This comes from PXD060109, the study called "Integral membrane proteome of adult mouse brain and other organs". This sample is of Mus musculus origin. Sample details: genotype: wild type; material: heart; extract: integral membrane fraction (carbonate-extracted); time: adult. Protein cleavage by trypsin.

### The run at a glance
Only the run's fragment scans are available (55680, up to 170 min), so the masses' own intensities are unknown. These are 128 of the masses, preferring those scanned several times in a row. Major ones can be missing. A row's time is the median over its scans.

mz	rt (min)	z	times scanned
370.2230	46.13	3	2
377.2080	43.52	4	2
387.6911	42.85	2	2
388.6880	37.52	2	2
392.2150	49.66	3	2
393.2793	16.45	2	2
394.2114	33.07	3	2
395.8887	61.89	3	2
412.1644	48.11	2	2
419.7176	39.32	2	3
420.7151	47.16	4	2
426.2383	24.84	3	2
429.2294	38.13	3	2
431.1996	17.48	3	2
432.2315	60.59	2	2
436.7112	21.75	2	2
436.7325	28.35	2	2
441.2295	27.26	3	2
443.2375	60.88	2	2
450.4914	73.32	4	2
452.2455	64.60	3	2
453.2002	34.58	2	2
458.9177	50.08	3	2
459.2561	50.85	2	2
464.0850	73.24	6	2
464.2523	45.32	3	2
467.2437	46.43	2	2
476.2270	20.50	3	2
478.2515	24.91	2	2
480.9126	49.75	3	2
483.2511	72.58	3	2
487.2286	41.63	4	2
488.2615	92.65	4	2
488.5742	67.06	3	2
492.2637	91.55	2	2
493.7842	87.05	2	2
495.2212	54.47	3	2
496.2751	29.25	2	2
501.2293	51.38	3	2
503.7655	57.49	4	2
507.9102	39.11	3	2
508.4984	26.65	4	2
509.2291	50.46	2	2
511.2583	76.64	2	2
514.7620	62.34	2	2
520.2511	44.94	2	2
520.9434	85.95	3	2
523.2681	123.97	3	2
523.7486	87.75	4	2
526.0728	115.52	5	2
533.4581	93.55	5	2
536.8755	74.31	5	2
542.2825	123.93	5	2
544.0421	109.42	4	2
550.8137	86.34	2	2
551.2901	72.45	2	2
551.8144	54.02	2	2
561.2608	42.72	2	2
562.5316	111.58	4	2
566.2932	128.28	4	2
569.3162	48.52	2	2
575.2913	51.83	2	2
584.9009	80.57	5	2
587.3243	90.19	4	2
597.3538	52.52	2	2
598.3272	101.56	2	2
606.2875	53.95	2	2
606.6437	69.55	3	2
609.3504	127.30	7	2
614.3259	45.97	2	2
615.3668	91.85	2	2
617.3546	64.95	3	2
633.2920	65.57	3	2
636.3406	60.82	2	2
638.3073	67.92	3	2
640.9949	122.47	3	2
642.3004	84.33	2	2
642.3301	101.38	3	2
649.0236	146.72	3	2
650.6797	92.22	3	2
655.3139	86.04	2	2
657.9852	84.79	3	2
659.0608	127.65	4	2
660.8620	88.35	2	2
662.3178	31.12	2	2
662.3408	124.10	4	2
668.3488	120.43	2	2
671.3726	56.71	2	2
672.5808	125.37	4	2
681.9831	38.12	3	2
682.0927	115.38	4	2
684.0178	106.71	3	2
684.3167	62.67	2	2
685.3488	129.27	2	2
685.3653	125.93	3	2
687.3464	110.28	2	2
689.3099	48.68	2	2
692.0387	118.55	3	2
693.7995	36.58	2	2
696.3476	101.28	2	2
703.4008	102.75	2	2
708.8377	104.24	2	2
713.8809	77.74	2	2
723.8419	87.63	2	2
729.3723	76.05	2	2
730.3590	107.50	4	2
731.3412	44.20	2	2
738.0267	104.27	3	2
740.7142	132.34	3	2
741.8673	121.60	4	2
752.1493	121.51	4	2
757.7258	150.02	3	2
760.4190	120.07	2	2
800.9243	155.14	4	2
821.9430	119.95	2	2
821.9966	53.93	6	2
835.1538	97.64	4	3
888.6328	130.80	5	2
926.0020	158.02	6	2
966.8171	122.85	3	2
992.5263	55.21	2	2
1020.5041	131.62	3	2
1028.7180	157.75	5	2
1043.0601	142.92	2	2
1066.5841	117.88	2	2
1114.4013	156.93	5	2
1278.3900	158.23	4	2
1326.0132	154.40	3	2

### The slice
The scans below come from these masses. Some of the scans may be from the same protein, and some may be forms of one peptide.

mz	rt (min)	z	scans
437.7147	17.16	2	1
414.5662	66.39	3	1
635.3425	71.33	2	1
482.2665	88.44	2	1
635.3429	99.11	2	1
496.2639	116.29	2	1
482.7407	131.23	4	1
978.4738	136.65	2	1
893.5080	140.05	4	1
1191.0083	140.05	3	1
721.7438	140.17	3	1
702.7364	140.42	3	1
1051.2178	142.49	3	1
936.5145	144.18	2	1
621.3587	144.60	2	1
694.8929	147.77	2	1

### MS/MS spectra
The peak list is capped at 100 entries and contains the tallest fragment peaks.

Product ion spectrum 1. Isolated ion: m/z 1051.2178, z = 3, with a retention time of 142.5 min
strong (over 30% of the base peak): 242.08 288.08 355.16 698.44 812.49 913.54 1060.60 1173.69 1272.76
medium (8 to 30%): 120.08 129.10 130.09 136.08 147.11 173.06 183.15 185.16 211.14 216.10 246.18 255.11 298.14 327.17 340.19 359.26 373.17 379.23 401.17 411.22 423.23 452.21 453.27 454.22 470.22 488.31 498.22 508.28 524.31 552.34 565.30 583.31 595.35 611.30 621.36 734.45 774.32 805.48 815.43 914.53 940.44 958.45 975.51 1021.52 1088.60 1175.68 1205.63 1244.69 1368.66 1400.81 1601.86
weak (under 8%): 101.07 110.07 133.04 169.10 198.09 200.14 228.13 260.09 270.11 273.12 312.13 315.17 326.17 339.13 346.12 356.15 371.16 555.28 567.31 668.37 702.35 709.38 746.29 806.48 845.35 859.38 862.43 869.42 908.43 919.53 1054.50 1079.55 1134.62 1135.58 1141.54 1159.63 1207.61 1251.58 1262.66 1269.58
Match: no confident match

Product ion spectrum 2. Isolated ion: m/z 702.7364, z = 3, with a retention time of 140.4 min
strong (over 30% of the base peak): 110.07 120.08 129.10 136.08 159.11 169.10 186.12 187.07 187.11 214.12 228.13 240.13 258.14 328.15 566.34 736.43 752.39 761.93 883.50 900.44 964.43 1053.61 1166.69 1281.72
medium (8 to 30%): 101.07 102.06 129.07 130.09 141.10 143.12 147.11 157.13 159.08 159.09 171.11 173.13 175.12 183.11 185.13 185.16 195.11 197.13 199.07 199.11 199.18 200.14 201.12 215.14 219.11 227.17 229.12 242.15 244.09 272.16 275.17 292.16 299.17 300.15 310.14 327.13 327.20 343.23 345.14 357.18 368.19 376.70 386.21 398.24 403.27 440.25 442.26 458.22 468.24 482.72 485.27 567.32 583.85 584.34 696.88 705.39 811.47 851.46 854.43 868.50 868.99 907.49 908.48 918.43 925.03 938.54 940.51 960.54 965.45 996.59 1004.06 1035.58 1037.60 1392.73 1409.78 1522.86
Match: VSALNVLQDLGLFGLYKGAK
Confidence in the match: very high
Fragment annotation: 240.13 b3-H2O, 169.10 b2-H2O, 120.08 immonium F, 883.50 y8, 129.10 y1-H2O, 136.08 immonium Y, 1281.72 y12, 736.43 y7, 761.93 y14^2+, 187.11 b2, 159.11 a2, 186.12 internal KG, 228.13 internal LN, 214.12 internal NV, 258.14 b3, 1166.69 y11, 357.18 internal LQD, 868.50 y16^2+, 275.17 y3, 299.17 internal ALN, 327.20 internal LNV, 468.24 b5-NH3, 101.07 immonium Q, 1409.78 y13, 242.15 internal LQ, 403.27 y4, 485.27 b5, 147.11 y1, 696.88 y13-NH3^2+, 1522.86 y14, 996.59 y9, 157.13 internal AL-CO, 185.13 internal AL, 201.12 y2-NH3, 811.47 y15^2+, 386.21 internal SALN, 244.09 internal QD, 1035.58 b10-H2O, 442.26 y8^2+, 705.39 y13^2+, 398.24 internal ALNV, 1004.06 y19^2+, 925.03 y17^2+, 272.16 internal SAL, 584.34 b6, 130.09 y1-NH3, 200.14 y2-H2O, 229.12 internal DL, 159.08 internal SA, 583.85 y11^2+, 129.07 internal GA, 292.16 internal YK, 171.11 internal LG, 143.12 internal LG-CO, 940.51 b9, 960.54 y18^2+

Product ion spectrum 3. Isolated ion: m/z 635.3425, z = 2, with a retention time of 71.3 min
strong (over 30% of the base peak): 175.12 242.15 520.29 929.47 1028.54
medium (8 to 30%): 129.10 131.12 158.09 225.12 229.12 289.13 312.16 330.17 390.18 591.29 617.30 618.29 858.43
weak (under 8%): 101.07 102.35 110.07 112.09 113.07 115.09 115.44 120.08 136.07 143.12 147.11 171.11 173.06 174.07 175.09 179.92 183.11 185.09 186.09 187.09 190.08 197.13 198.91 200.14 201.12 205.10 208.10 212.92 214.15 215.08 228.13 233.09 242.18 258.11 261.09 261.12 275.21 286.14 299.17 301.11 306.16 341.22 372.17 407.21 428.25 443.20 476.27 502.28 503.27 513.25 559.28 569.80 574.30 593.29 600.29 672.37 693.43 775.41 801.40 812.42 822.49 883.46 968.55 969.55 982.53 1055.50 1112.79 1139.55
Match: LQVAGEIT(fo)TGPR
Confidence in the match: low
Other candidates: LQVAGEITT(fo)GPR [low]
The peaks do not settle the modification site.
Fragment annotation, assuming the first: 175.12 y1, 242.15 b2, 1028.54 y10, 929.47 y9, 858.43 y8, 225.12 b2-NH3, 158.09 y1-NH3, 341.22 b3, 672.37 y6, 569.80 y11-H2O^2+, 801.40 y7, 101.07 immonium Q, 112.09 immonium R-NH3, 214.15 a2, 559.28 y5, 228.13 internal VAG, 299.17 internal QVA, 258.11 internal AGE

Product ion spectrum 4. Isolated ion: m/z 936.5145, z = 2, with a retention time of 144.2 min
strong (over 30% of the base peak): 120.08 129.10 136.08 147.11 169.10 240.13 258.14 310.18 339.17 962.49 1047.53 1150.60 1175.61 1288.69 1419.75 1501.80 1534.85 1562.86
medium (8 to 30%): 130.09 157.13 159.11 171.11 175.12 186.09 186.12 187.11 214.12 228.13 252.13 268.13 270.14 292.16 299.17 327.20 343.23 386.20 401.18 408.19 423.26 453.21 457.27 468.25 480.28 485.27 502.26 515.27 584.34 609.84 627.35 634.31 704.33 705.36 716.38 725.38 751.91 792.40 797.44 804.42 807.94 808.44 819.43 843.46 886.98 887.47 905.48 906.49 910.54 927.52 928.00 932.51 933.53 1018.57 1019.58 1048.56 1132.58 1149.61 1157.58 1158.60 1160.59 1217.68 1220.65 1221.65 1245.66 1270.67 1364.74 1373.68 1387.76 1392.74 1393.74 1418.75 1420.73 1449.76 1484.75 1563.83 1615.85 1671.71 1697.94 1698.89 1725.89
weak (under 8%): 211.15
Against scan 2, the neutral mass is about 234.17 Da lighter. The peaks in common include that scan's b2, b3, b5, b6 and y1. Shifted by that mass, divided by the ion's charge: scan 2's y12 to 1047.53 (y9 here), y13 to 1175.61 (y10 here), y14 to 1288.69 (y11 here), y17^2+ to 807.94 (y14^2+ here), y18^2+ to 843.46 (y15^2+ here).
Match: VSALNVLQDLGLFGLYK and a sodium ion in place of a proton (+21.982 Da), position not fixed by the fragments
Confidence in the match: high
Fragment annotation: 310.18 y2, 240.13 b3-H2O, 1288.69 y11, 147.11 y1, 136.08 immonium Y, 129.10 y1-H2O, 1501.80 y13, 962.49 b9, 258.14 b3, 120.08 immonium F, 1534.85 a15, 1175.61 y10, 1047.53 y9, 1562.86 b15, 169.10 b2-H2O, 1449.76 b14, 1387.76 y12, 480.28 y4, 485.27 b5, 627.35 y5, 130.09 y1-NH3, 928.00 precursor-NH3^2+, 1245.66 b12, 843.46 y15^2+, 910.54 y8, 887.47 y16^2+ iso1, 468.25 b5-NH3, 584.34 b6, 292.16 y2-H2O, 423.26 y3, 1132.58 b11, 808.44 b8-NH3, 1364.74 a13, 1393.74 b13 iso1, 228.13 internal LN, 886.98 y16^2+, 187.11 b2, 1217.68 a12, 1157.58 y10-H2O, 299.17 internal ALN, 927.52 precursor-H2O^2+, 1270.67 y11-H2O, 186.12 internal NV-CO, 1392.74 b13, 1484.75 y13-NH3, 214.12 internal NV, 327.20 internal LNV, 386.20 internal SALN, 1725.89 b16, 797.44 y7, 807.94 y14^2+, 457.27 a5, 159.11 a2, 515.27 y9-H2O^2+, 171.11 internal LG

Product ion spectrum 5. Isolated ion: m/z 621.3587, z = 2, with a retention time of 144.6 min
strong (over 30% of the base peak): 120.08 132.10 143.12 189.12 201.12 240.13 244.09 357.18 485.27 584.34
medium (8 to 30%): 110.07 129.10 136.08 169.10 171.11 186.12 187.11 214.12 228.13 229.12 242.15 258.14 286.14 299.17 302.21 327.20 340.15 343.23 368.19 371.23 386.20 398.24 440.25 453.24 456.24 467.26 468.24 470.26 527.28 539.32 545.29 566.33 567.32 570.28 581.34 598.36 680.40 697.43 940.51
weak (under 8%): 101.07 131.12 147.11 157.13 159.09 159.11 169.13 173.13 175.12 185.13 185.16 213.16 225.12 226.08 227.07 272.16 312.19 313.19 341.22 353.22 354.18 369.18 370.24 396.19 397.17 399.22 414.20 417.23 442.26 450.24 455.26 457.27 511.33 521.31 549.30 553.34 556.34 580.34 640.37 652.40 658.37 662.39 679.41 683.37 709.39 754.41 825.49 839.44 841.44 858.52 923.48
Compared with scan 2, the neutral mass is about 864.48 Da lighter. Recurring here: that scan's b2, b3, b5, b6 and b9. Shifted by that mass: scan 2's y11 to 302.21 (y3 here), y12 to 417.23 (y4 here), y13 to 545.29 (y5 here), y14 to 658.37 (y6 here).
Match: VSALNVLQDLGL
Confidence in the match: very high
Fragment annotation: 189.12 y2, 132.10 y1, 357.18 internal LQD, 485.27 b5, 584.34 b6, 244.09 internal QD, 240.13 b3-H2O, 201.12 internal DL-CO, 567.32 b6-NH3, 468.24 b5-NH3, 940.51 b9, 327.20 internal LNV, 467.26 b5-H2O, 242.15 internal LQ, 229.12 internal DL, 214.12 internal NV, 171.11 y2-H2O, 258.14 b3, 169.10 b2-H2O, 386.20 internal SALN, 286.14 internal DLG, 697.43 b7, 527.28 y5-H2O, 566.33 b6-H2O, 371.23 b4, 398.24 internal ALNV, 299.17 internal ALN, 343.23 a4, 187.11 b2, 228.13 internal LN, 456.24 internal VLQD, 680.40 b7-NH3, 302.21 y3, 186.12 internal NV-CO, 545.29 y5, 101.07 immonium Q, 556.34 a6, 414.20 internal QDLG, 399.22 y4-H2O, 185.13 internal AL, 157.13 internal AL-CO, 213.16 internal VL, 159.11 a2, 272.16 internal SAL, 923.48 b9-NH3, 341.22 internal VLQ, 417.23 y4, 658.37 y6, 679.41 b7-H2O, 185.16 internal VL-CO, 353.22 b4-H2O, 457.27 a5, 455.26 internal NVLQ, 640.37 y6-H2O, 825.49 b8

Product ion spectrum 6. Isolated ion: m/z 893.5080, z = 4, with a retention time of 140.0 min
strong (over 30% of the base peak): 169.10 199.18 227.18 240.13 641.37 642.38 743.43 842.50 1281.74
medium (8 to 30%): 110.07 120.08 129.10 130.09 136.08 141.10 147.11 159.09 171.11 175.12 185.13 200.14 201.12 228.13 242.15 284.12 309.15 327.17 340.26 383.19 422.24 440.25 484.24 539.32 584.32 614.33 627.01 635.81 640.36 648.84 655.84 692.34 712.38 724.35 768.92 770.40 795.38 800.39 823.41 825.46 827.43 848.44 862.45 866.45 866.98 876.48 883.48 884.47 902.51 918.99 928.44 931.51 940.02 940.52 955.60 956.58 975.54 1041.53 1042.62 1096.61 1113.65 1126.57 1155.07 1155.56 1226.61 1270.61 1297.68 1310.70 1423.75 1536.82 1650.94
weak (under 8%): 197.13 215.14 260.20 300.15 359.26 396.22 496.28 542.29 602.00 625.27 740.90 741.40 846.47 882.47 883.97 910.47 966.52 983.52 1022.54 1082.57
Match: LLLADEN(deam)GRVGGINLLTAGALAGVPAASLVTPADVIK
Confidence in the match: high
Fragment annotation: 1281.74 y13, 642.38 y6, 743.43 y7, 842.50 y8, 641.37 y13^2+, 227.18 b2, 240.13 internal PAA, 169.10 internal PA, 199.18 a2, 1042.62 y10, 768.92 b15^2+, 940.52 b19^2+ iso1, 975.54 b20^2+, 129.10 y1-H2O, 940.02 b19^2+, 712.38 b14^2+, 1113.65 y11, 141.10 internal PA-CO, 866.98 b17-H2O^2+, 327.17 internal PAAS, 242.15 internal GAL, 902.51 b18-H2O^2+, 340.26 b3, 147.11 y1, 770.40 b7, 825.46 b16^2+, 440.25 internal PAASL, 539.32 internal PAASLV, 1423.75 b14, 284.12 internal PAD, 228.13 internal IN, 383.19 internal PADV, 931.51 b19-NH3^2+, 1096.61 y11-NH3, 185.13 internal LA, 200.14 internal IN-CO, 171.11 internal GI, 1536.82 b15, 201.12 internal SL, 130.09 y1-NH3, 260.20 y2, 966.52 b20-H2O^2+, 1082.57 b10, 983.52 b9, 197.13 internal VP, 359.26 y3, 215.14 internal LT, 300.15 internal LAD

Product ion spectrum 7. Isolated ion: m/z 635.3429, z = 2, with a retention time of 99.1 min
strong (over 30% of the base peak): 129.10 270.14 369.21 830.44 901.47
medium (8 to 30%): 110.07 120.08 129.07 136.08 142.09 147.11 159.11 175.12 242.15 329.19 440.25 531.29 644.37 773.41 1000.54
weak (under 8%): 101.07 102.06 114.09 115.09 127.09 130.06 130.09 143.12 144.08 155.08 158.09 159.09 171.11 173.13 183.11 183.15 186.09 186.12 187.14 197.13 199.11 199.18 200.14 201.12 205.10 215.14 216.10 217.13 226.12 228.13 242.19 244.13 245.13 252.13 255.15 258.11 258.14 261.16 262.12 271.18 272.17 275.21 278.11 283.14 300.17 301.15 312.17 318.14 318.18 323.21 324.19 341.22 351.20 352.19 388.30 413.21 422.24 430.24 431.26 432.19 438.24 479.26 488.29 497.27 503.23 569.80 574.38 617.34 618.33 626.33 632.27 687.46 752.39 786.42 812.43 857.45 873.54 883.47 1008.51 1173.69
Match: (fo)-LQVAGEITTGPR
Confidence in the match: high
Fragment annotation: 270.14 b2, 830.44 y8, 901.47 y9, 369.21 b3, 1000.54 y10, 644.37 y6, 531.29 y5, 129.07 internal AG, 242.15 a2, 773.41 y7, 440.25 b4, 175.12 y1, 329.19 y3, 142.09 b1, 252.13 b2-H2O, 101.07 immonium Q, 341.22 a3, 430.24 y4, 114.09 a1, 497.27 b5, 272.17 y2, 155.08 internal GP, 143.12 internal VA-CO, 312.17 y3-NH3, 171.11 internal VA, 102.06 immonium E, 626.33 precursor-H2O^2+, 255.15 y2-NH3, 197.13 internal IT-H2O, 258.11 internal AGE, 352.19 b3-NH3, 158.09 y1-NH3, 215.14 internal IT, 812.43 y8-H2O, 351.20 b3-H2O, 200.14 internal QV-CO, 127.09 internal GP-CO, 228.13 internal QV, 413.21 y4-NH3, 422.24 b4-H2O, 187.14 internal IT-CO, 479.26 b5-H2O

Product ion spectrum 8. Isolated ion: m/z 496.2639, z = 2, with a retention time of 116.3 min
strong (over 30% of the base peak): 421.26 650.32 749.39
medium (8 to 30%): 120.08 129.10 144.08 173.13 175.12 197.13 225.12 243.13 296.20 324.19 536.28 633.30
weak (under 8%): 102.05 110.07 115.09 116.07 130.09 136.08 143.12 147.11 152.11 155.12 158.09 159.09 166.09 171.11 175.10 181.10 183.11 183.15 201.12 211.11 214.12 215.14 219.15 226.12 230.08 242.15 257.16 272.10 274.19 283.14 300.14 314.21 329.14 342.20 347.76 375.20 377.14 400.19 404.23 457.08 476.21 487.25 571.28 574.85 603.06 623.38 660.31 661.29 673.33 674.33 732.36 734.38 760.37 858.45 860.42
Match: LT(fo)VNDFVR
Confidence in the match: low
Other candidates: (fo)-LTVNDFVR [very low]
The peaks do not settle the modification site.
Fragment annotation, assuming the first: 650.32 y5, 749.39 y6, 421.26 y3, 175.12 y1, 243.13 b2, 225.12 b2-H2O, 633.30 y5-NH3, 536.28 y4, 120.08 immonium F, 324.19 b3-H2O, 215.14 a2, 732.36 y6-NH3, 377.14 internal NDF, 274.19 y2, 860.42 y7-H2O, 158.09 y1-NH3, 487.25 precursor-H2O^2+, 230.08 internal ND, 257.16 y2-NH3, 314.21 a3, 329.14 internal VND, 404.23 y3-NH3, 214.12 internal VN, 342.20 b3, 571.28 b5, 375.20 y6^2+

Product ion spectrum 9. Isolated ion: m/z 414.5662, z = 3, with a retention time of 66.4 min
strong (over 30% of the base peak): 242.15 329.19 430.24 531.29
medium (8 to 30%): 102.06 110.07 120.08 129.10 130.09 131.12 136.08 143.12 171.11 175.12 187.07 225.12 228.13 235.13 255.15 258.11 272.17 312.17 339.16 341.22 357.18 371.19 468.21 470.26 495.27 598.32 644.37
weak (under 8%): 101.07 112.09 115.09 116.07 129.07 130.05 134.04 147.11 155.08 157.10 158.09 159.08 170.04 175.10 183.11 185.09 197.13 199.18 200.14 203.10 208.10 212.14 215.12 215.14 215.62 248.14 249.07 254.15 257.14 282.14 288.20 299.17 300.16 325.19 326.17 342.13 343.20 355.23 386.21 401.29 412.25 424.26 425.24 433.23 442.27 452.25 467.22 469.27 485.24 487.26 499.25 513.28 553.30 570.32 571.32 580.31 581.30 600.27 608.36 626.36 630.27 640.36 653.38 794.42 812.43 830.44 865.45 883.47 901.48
Compared with scan 7, the neutral mass is about 27.99 Da lighter. The peaks in common include that scan's y1, y2, y3, y4, y5, y6, y8 and y9. Moved by the same mass: scan 7's b2 to 242.15, b3 to 341.22, b4 to 412.25.
Match: LQVAGEITTGPR
Confidence in the match: very high
Fragment annotation: 531.29 y5, 430.24 y4, 242.15 b2, 329.19 y3, 175.12 y1, 258.11 internal AGE, 598.32 b6, 143.12 internal VA-CO, 171.11 internal VA, 341.22 b3, 312.17 y3-NH3, 187.07 internal GE, 371.19 internal AGEI, 225.12 b2-NH3, 255.15 y2-NH3, 272.17 y2, 228.13 internal QV, 102.06 immonium E, 357.18 internal VAGE, 644.37 y6, 197.13 internal IT-H2O, 282.14 internal GEI-H2O, 812.43 y8-H2O, 200.14 internal QV-CO, 129.07 internal AG, 300.16 internal GEI, 626.36 y6-H2O, 203.10 internal TT, 580.31 b6-H2O, 412.25 b4, 215.14 internal IT, 570.32 a6, 101.07 immonium Q, 185.09 internal TT-H2O, 155.08 internal GP, 883.47 y9-H2O, 159.08 internal TG, 830.44 y8, 299.17 internal QVA, 901.48 y9, 112.09 immonium R-NH3, 158.09 y1-NH3, 257.14 y5-H2O^2+, 215.62 y4^2+, 513.28 y5-H2O, 452.25 b5-NH3

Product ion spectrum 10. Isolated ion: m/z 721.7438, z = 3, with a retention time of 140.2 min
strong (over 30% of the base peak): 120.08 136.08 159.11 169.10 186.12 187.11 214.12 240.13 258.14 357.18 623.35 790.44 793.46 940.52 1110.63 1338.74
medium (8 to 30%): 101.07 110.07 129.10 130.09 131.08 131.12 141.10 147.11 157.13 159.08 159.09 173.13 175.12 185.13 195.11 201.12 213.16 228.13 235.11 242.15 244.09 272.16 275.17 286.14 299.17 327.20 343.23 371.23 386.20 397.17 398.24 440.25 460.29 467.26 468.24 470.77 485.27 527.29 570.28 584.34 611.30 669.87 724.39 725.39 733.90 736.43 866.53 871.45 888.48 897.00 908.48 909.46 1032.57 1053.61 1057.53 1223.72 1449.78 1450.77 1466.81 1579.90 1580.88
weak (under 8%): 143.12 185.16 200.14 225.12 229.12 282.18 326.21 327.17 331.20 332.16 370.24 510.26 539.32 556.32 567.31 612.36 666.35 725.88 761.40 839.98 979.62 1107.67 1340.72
Relative to scan 2, the neutral mass is about 57.02 Da heavier. Shared peaks include scan 2's b2, b3, b5, b6, b9, y1 and y3. Moved by the same mass, divided by the ion's charge: scan 2's y4 to 460.29, y7 to 793.46, y8^2+ to 470.77, y11^2+ to 612.36, y12 to 1338.74.
Match: VSALNVLQDLGLFGLYK(cam)GAK
Confidence in the match: moderate
Fragment annotation: 940.52 b9, 240.13 b3-H2O, 1110.63 b11, 793.46 y7, 120.08 immonium F, 169.10 b2-H2O, 623.35 y5, 1338.74 y12, 159.11 a2, 186.12 internal NV-CO, 214.12 internal NV, 357.18 internal LQD, 258.14 b3, 187.11 b2, 790.44 y14^2+, 136.08 immonium Y, 460.29 y4, 1223.72 b12, 228.13 internal LN, 327.20 internal LNV, 468.24 b5-NH3, 485.27 b5, 275.17 y3, 1053.61 b10, 299.17 internal ALN, 157.13 internal AL-CO, 242.15 internal LQ, 725.39 y13-NH3^2+, 129.10 y1-H2O, 147.11 y1, 1466.81 y13, 244.09 internal QD, 185.13 internal AL, 736.43 y6, 1579.90 y14, 201.12 y2-NH3, 470.77 y8^2+, 398.24 internal ALNV, 584.34 b6, 101.07 immonium Q, 1449.78 y13-NH3, 272.16 internal SAL, 130.09 y1-NH3, 897.00 y16^2+, 386.20 internal SALN, 733.90 y13^2+, 159.08 internal SA, 343.23 a4, 467.26 b5-H2O, 371.23 b4, 286.14 internal DLG, 131.08 internal SA-CO, 1032.57 y19^2+, 213.16 internal VL, 669.87 y12^2+, 888.48 y16-NH3^2+, 839.98 y15^2+, 229.12 internal DL, 185.16 internal VL-CO, 612.36 y11^2+, 200.14 y2-H2O, 567.31 b6-NH3

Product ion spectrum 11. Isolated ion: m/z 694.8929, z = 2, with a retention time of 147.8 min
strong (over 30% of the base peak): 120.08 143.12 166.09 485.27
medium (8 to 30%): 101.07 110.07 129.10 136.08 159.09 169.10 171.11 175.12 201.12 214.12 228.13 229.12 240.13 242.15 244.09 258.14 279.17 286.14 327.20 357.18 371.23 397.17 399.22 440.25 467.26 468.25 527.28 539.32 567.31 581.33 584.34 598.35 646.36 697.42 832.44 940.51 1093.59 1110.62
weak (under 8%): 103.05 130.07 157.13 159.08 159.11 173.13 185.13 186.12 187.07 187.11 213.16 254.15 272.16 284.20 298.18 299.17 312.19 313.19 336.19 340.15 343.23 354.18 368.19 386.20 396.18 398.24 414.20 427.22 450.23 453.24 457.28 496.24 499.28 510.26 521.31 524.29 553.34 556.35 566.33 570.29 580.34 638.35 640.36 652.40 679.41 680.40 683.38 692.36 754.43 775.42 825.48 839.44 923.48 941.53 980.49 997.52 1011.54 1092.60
Compared with scan 5, this peptide measures about 147.07 Da heavier. Shared peaks include that scan's b2, b3, b4, b5, b6, b7, b8 and b9. Shifted by that mass: that scan's y1 to 279.17 (y2 here), y2 to 336.19 (y3 here), y5 to 692.36 (y6 here).
Match: VSALNVLQDLGLF
Confidence in the match: very high
Fragment annotation: 120.08 immonium F, 166.09 y1, 143.12 internal LG-CO, 485.27 b5, 584.34 b6, 940.51 b9, 357.18 internal LQD, 468.25 b5-NH3, 286.14 internal DLG, 279.17 y2, 567.31 b6-NH3, 171.11 internal LG, 240.13 b3-H2O, 467.26 b5-H2O, 244.09 internal QD, 399.22 internal DLGL, 1110.62 b11, 327.20 internal LNV, 697.42 b7, 258.14 b3, 371.23 b4, 169.10 b2-H2O, 201.12 internal DL-CO, 228.13 internal LN, 229.12 internal DL, 214.12 internal NV, 242.15 internal LQ, 1093.59 b11-NH3, 101.07 immonium Q, 566.33 b6-H2O, 414.20 internal QDLG, 680.40 b7-NH3, 187.11 b2, 386.20 internal SALN, 284.20 internal LGL, 825.48 b8, 343.23 a4, 398.24 internal ALNV, 157.13 internal AL-CO, 299.17 internal ALN, 457.28 a5, 272.16 internal SAL, 159.11 a2, 923.48 b9-NH3, 336.19 y3, 254.15 internal SAL-H2O, 185.13 internal AL, 186.12 internal NV-CO, 213.16 internal VL, 692.36 y6, 1092.60 b11-H2O, 159.08 internal SA

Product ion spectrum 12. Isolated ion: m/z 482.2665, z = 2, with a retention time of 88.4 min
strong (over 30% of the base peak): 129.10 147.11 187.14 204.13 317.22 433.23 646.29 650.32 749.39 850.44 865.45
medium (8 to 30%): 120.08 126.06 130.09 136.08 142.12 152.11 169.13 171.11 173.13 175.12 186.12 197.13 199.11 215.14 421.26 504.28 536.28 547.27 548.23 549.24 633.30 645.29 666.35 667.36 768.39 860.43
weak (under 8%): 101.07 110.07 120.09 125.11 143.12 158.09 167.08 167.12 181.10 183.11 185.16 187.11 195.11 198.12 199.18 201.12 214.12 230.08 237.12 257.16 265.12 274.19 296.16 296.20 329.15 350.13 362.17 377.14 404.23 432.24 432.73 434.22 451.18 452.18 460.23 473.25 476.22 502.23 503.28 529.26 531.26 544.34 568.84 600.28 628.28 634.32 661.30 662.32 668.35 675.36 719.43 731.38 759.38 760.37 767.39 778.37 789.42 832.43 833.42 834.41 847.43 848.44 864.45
Match: LTVNDFVR
Confidence in the match: very high
Fragment annotation: 749.39 y6, 650.32 y5, 850.44 y7, 187.14 a2, 215.14 b2, 421.26 y3, 120.08 immonium F, 175.12 y1, 536.28 y4, 197.13 b2-H2O, 633.30 y5-NH3, 731.38 y6-H2O, 274.19 y2, 296.20 b3-H2O, 362.17 internal DFV, 257.16 y2-NH3, 833.42 y7-NH3, 329.15 internal VND, 377.14 internal NDF, 404.23 y3-NH3, 158.09 y1-NH3, 476.22 internal VNDF, 832.43 y7-H2O, 789.42 b7

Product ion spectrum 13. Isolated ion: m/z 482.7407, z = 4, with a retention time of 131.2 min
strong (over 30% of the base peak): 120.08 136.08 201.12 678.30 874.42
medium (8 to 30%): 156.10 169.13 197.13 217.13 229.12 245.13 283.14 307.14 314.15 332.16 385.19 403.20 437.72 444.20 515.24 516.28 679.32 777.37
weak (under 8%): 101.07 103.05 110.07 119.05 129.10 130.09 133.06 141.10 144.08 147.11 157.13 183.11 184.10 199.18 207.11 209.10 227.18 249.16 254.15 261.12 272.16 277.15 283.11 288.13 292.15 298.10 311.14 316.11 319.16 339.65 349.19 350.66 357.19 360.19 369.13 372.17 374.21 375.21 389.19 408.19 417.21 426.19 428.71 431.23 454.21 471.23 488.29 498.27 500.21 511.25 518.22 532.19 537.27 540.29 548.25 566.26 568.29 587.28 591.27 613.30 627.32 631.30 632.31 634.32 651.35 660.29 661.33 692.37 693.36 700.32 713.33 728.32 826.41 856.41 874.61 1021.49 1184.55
Match: DIPFSAIYFPVYAHC(cam)K
Confidence in the match: very high
Fragment annotation: 201.12 a2, 120.08 immonium F, 136.08 immonium Y, 678.30 y5, 874.42 y7, 437.72 y7^2+, 169.13 internal PV-CO, 403.20 internal PFSA, 217.13 internal PF-CO, 444.20 y3, 307.14 y2, 777.37 y6, 516.28 internal PFSAI, 283.14 internal YF-CO, 245.13 internal PF, 197.13 internal PV, 515.24 y4, 314.15 internal PFS-H2O, 229.12 b2, 332.16 internal PFS, 568.29 internal PVYAH, 110.07 immonium H, 511.25 y8^2+, 372.17 internal YAH, 298.10 internal HC(cam), 272.16 internal SAI, 129.10 y1-H2O, 249.16 internal IY-CO, 311.14 internal YF, 728.32 internal PVYAHC(cam), 147.11 y1, 360.19 internal PVY, 1021.49 y8, 389.19 y6^2+, 613.30 b6-H2O, 292.15 y7^3+, 277.15 internal IY, 431.23 internal PVYA, 209.10 internal AH, 532.19 internal YAHC(cam), 1184.55 y9, 426.19 y3-H2O, 339.65 y5^2+, 471.23 internal VYAH, 369.13 internal AHC(cam), 130.09 y1-NH3, 254.15 internal SAI-H2O

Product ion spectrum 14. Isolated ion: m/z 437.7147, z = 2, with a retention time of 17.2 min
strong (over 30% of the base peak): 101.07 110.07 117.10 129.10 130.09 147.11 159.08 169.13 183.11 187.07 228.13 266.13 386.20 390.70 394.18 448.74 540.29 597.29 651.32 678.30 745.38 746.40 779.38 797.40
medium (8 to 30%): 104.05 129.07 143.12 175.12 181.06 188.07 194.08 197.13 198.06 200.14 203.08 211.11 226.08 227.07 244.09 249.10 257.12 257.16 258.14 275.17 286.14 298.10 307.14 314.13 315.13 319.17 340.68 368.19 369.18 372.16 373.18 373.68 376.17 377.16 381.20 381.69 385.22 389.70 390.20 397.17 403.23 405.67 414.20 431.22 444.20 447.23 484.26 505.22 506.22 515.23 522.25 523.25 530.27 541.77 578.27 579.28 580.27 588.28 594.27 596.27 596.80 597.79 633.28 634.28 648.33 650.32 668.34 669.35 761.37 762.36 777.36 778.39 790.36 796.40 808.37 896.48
Relative to scan 13, this peptide measures about 1053.52 Da lighter. The peaks in common include that scan's y1, y2, y3, y4, y5 and y6.
Match: PVYAHC(cam)K
Confidence in the match: high
Fragment annotation: 129.10 y1-H2O, 169.13 a2, 678.30 y5, 147.11 y1, 110.07 immonium H, 130.09 y1-NH3, 777.36 y6, 197.13 b2, 307.14 y2, 444.20 y3, 431.22 b4, 515.23 y4

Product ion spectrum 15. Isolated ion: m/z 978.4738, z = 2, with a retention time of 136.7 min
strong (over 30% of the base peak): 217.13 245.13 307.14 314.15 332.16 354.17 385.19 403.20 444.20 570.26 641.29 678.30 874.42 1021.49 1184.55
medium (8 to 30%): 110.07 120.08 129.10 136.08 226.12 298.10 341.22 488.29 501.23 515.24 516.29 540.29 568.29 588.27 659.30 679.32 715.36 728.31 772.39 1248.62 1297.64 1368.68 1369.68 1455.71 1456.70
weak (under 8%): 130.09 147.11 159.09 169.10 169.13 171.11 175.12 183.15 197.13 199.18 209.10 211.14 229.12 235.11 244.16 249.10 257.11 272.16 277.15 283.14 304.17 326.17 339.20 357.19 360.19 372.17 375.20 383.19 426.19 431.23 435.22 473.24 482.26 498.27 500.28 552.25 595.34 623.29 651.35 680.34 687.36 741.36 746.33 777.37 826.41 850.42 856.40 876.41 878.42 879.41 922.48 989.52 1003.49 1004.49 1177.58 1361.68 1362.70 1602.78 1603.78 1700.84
Against scan 13, the neutral mass is about 28.00 Da heavier. Recurring here: scan 13's y2, y3, y4, y5, y6, y7, y8 and y9. Shifted by that mass: that scan's b2 to 257.11.
Match: (fo)-DIPFSAIYFPVYAHC(cam)K
Confidence in the match: high
Fragment annotation: 874.42 y7, 354.17 b3, 314.15 internal PFS-H2O, 1184.55 y9, 641.29 b6-H2O, 1021.49 y8, 332.16 internal PFS, 444.20 y3, 217.13 internal PF-CO, 245.13 internal PF, 570.26 b5-H2O, 403.20 internal PFSA, 678.30 y5, 307.14 y2, 515.24 y4, 1297.64 y10, 501.23 b4, 1369.68 y11 iso1, 1455.71 y12, 1368.68 y11, 298.10 internal HC(cam), 129.10 y1-H2O, 136.08 immonium Y, 568.29 internal PVYAH, 120.08 immonium F, 110.07 immonium H, 588.27 b5, 772.39 b7, 728.31 internal PVYAHC(cam), 659.30 b6, 431.23 internal PVYA, 1603.78 y13 iso1, 372.17 internal YAH, 360.19 internal PVY, 850.42 y14^2+, 272.16 internal SAI, 197.13 internal PV, 147.11 y1, 777.37 y6, 229.12 a2, 257.11 b2, 426.19 y3-H2O, 326.17 a3, 209.10 internal AH, 169.13 internal PV-CO, 1602.78 y13, 235.11 internal FS, 211.14 internal IP, 130.09 y1-NH3, 277.15 internal IY, 183.15 internal IP-CO, 435.22 internal SAIY

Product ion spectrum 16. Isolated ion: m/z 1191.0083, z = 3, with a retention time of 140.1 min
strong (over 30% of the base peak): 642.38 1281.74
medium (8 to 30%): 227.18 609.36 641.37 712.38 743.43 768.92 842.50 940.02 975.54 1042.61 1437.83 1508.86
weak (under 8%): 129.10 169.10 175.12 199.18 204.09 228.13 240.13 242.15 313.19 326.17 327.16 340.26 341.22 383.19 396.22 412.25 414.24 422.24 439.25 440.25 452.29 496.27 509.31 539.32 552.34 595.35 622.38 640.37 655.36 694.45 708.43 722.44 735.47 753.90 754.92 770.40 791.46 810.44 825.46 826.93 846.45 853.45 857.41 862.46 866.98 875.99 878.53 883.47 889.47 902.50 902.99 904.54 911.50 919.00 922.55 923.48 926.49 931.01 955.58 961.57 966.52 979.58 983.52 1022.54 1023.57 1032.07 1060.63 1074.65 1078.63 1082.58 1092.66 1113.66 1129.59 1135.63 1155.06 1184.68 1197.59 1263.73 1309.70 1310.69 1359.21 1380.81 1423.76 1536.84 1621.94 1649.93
The same neutral mass as scan 6, at another charge and at about the same time. Recurring here: scan 6's b20^2+, y6, y7, y8, y10, y11, y13 and y13^2+.
Match: LLLADEN(deam)GRVGGINLLTAGALAGVPAASLVTPADVIK
Confidence in the match: high
Fragment annotation: 1281.74 y13, 642.38 y6, 1437.83 y15, 743.43 y7, 768.92 b15^2+, 940.02 b19^2+, 227.18 b2, 975.54 b20^2+, 1508.86 y16, 641.37 y13^2+, 842.50 y8, 712.38 b14^2+, 1042.61 y10, 1649.93 b16, 866.98 b17-H2O^2+, 1113.66 y11, 440.25 internal PAASL, 240.13 internal PAA, 1423.76 b14, 1380.81 y14, 955.58 y9, 902.50 b18-H2O^2+, 983.52 b9, 1082.58 b10, 169.10 internal PA, 340.26 b3, 496.27 internal PADVI, 383.19 internal PADV, 539.32 internal PAASLV, 1309.70 b13, 1536.84 b15, 931.01 b19-H2O^2+, 875.99 b17^2+, 770.40 b7, 199.18 a2, 242.15 internal GAL, 911.50 b18^2+, 655.36 b6, 902.99 b18-NH3^2+, 327.16 internal PAAS, 966.52 b20-H2O^2+, 1032.07 b21^2+, 825.46 b16^2+, 129.10 y1-H2O, 1621.94 y17, 1074.65 y23^2+, 313.19 y6-NH3^2+, 228.13 internal IN, 1184.68 y12, 341.22 internal INL, 1023.57 b21-NH3^2+, 1263.73 y13-H2O

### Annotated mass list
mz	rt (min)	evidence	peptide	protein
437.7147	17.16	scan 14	PVYAHC(cam)K	Slc25a12
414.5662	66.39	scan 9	LQVAGEITTGPR	Slc25a12 (or a close relative)
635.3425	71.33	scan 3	LQVAGEIT(fo)TGPR (site uncertain)	Slc25a12 (or a close relative)
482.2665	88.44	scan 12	LTVNDFVR	Slc25a12 (or a close relative)
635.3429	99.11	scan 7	(fo)-LQVAGEITTGPR	Slc25a12 (or a close relative)
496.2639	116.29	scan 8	LT(fo)VNDFVR (site uncertain)	Slc25a12 (or a close relative)
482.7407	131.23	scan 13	DIPFSAIYFPVYAHC(cam)K	Slc25a12
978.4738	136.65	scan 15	(fo)-DIPFSAIYFPVYAHC(cam)K	Slc25a12
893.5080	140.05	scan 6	LLLADEN(deam)GRVGGINLLTAGALAGVPAASLVTPADVIK	Slc25a12
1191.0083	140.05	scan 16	LLLADEN(deam)GRVGGINLLTAGALAGVPAASLVTPADVIK	Slc25a12
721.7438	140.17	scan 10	VSALNVLQDLGLFGLYK(cam)GAK (uncertain)	Slc25a12, if the peptide is right
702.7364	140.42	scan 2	VSALNVLQDLGLFGLYKGAK	Slc25a12
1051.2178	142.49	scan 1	unknown	-
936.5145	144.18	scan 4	VSALNVLQDLGLFGLYK with a sodium ion in place of a proton (+21.982 Da); the site is not settled	Slc25a12
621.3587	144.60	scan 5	VSALNVLQDLGL	Slc25a12
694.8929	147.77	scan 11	VSALNVLQDLGLF	Slc25a12

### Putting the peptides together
- Scans 2, 3, 4, 5, 6, 7, 8, 9, 11, 12, 13, 14, 15 and 16: 9 peptides of Electrogenic aspartate/glutamate antiporter SLC25A12, mitochondrial (Slc25a12, Q8BH59). These scans cover residues 407-414, 454-485 and 491-543 of its 677 residues. 2 of the peptides could also come from a close relative. Scan 10 may belong here too.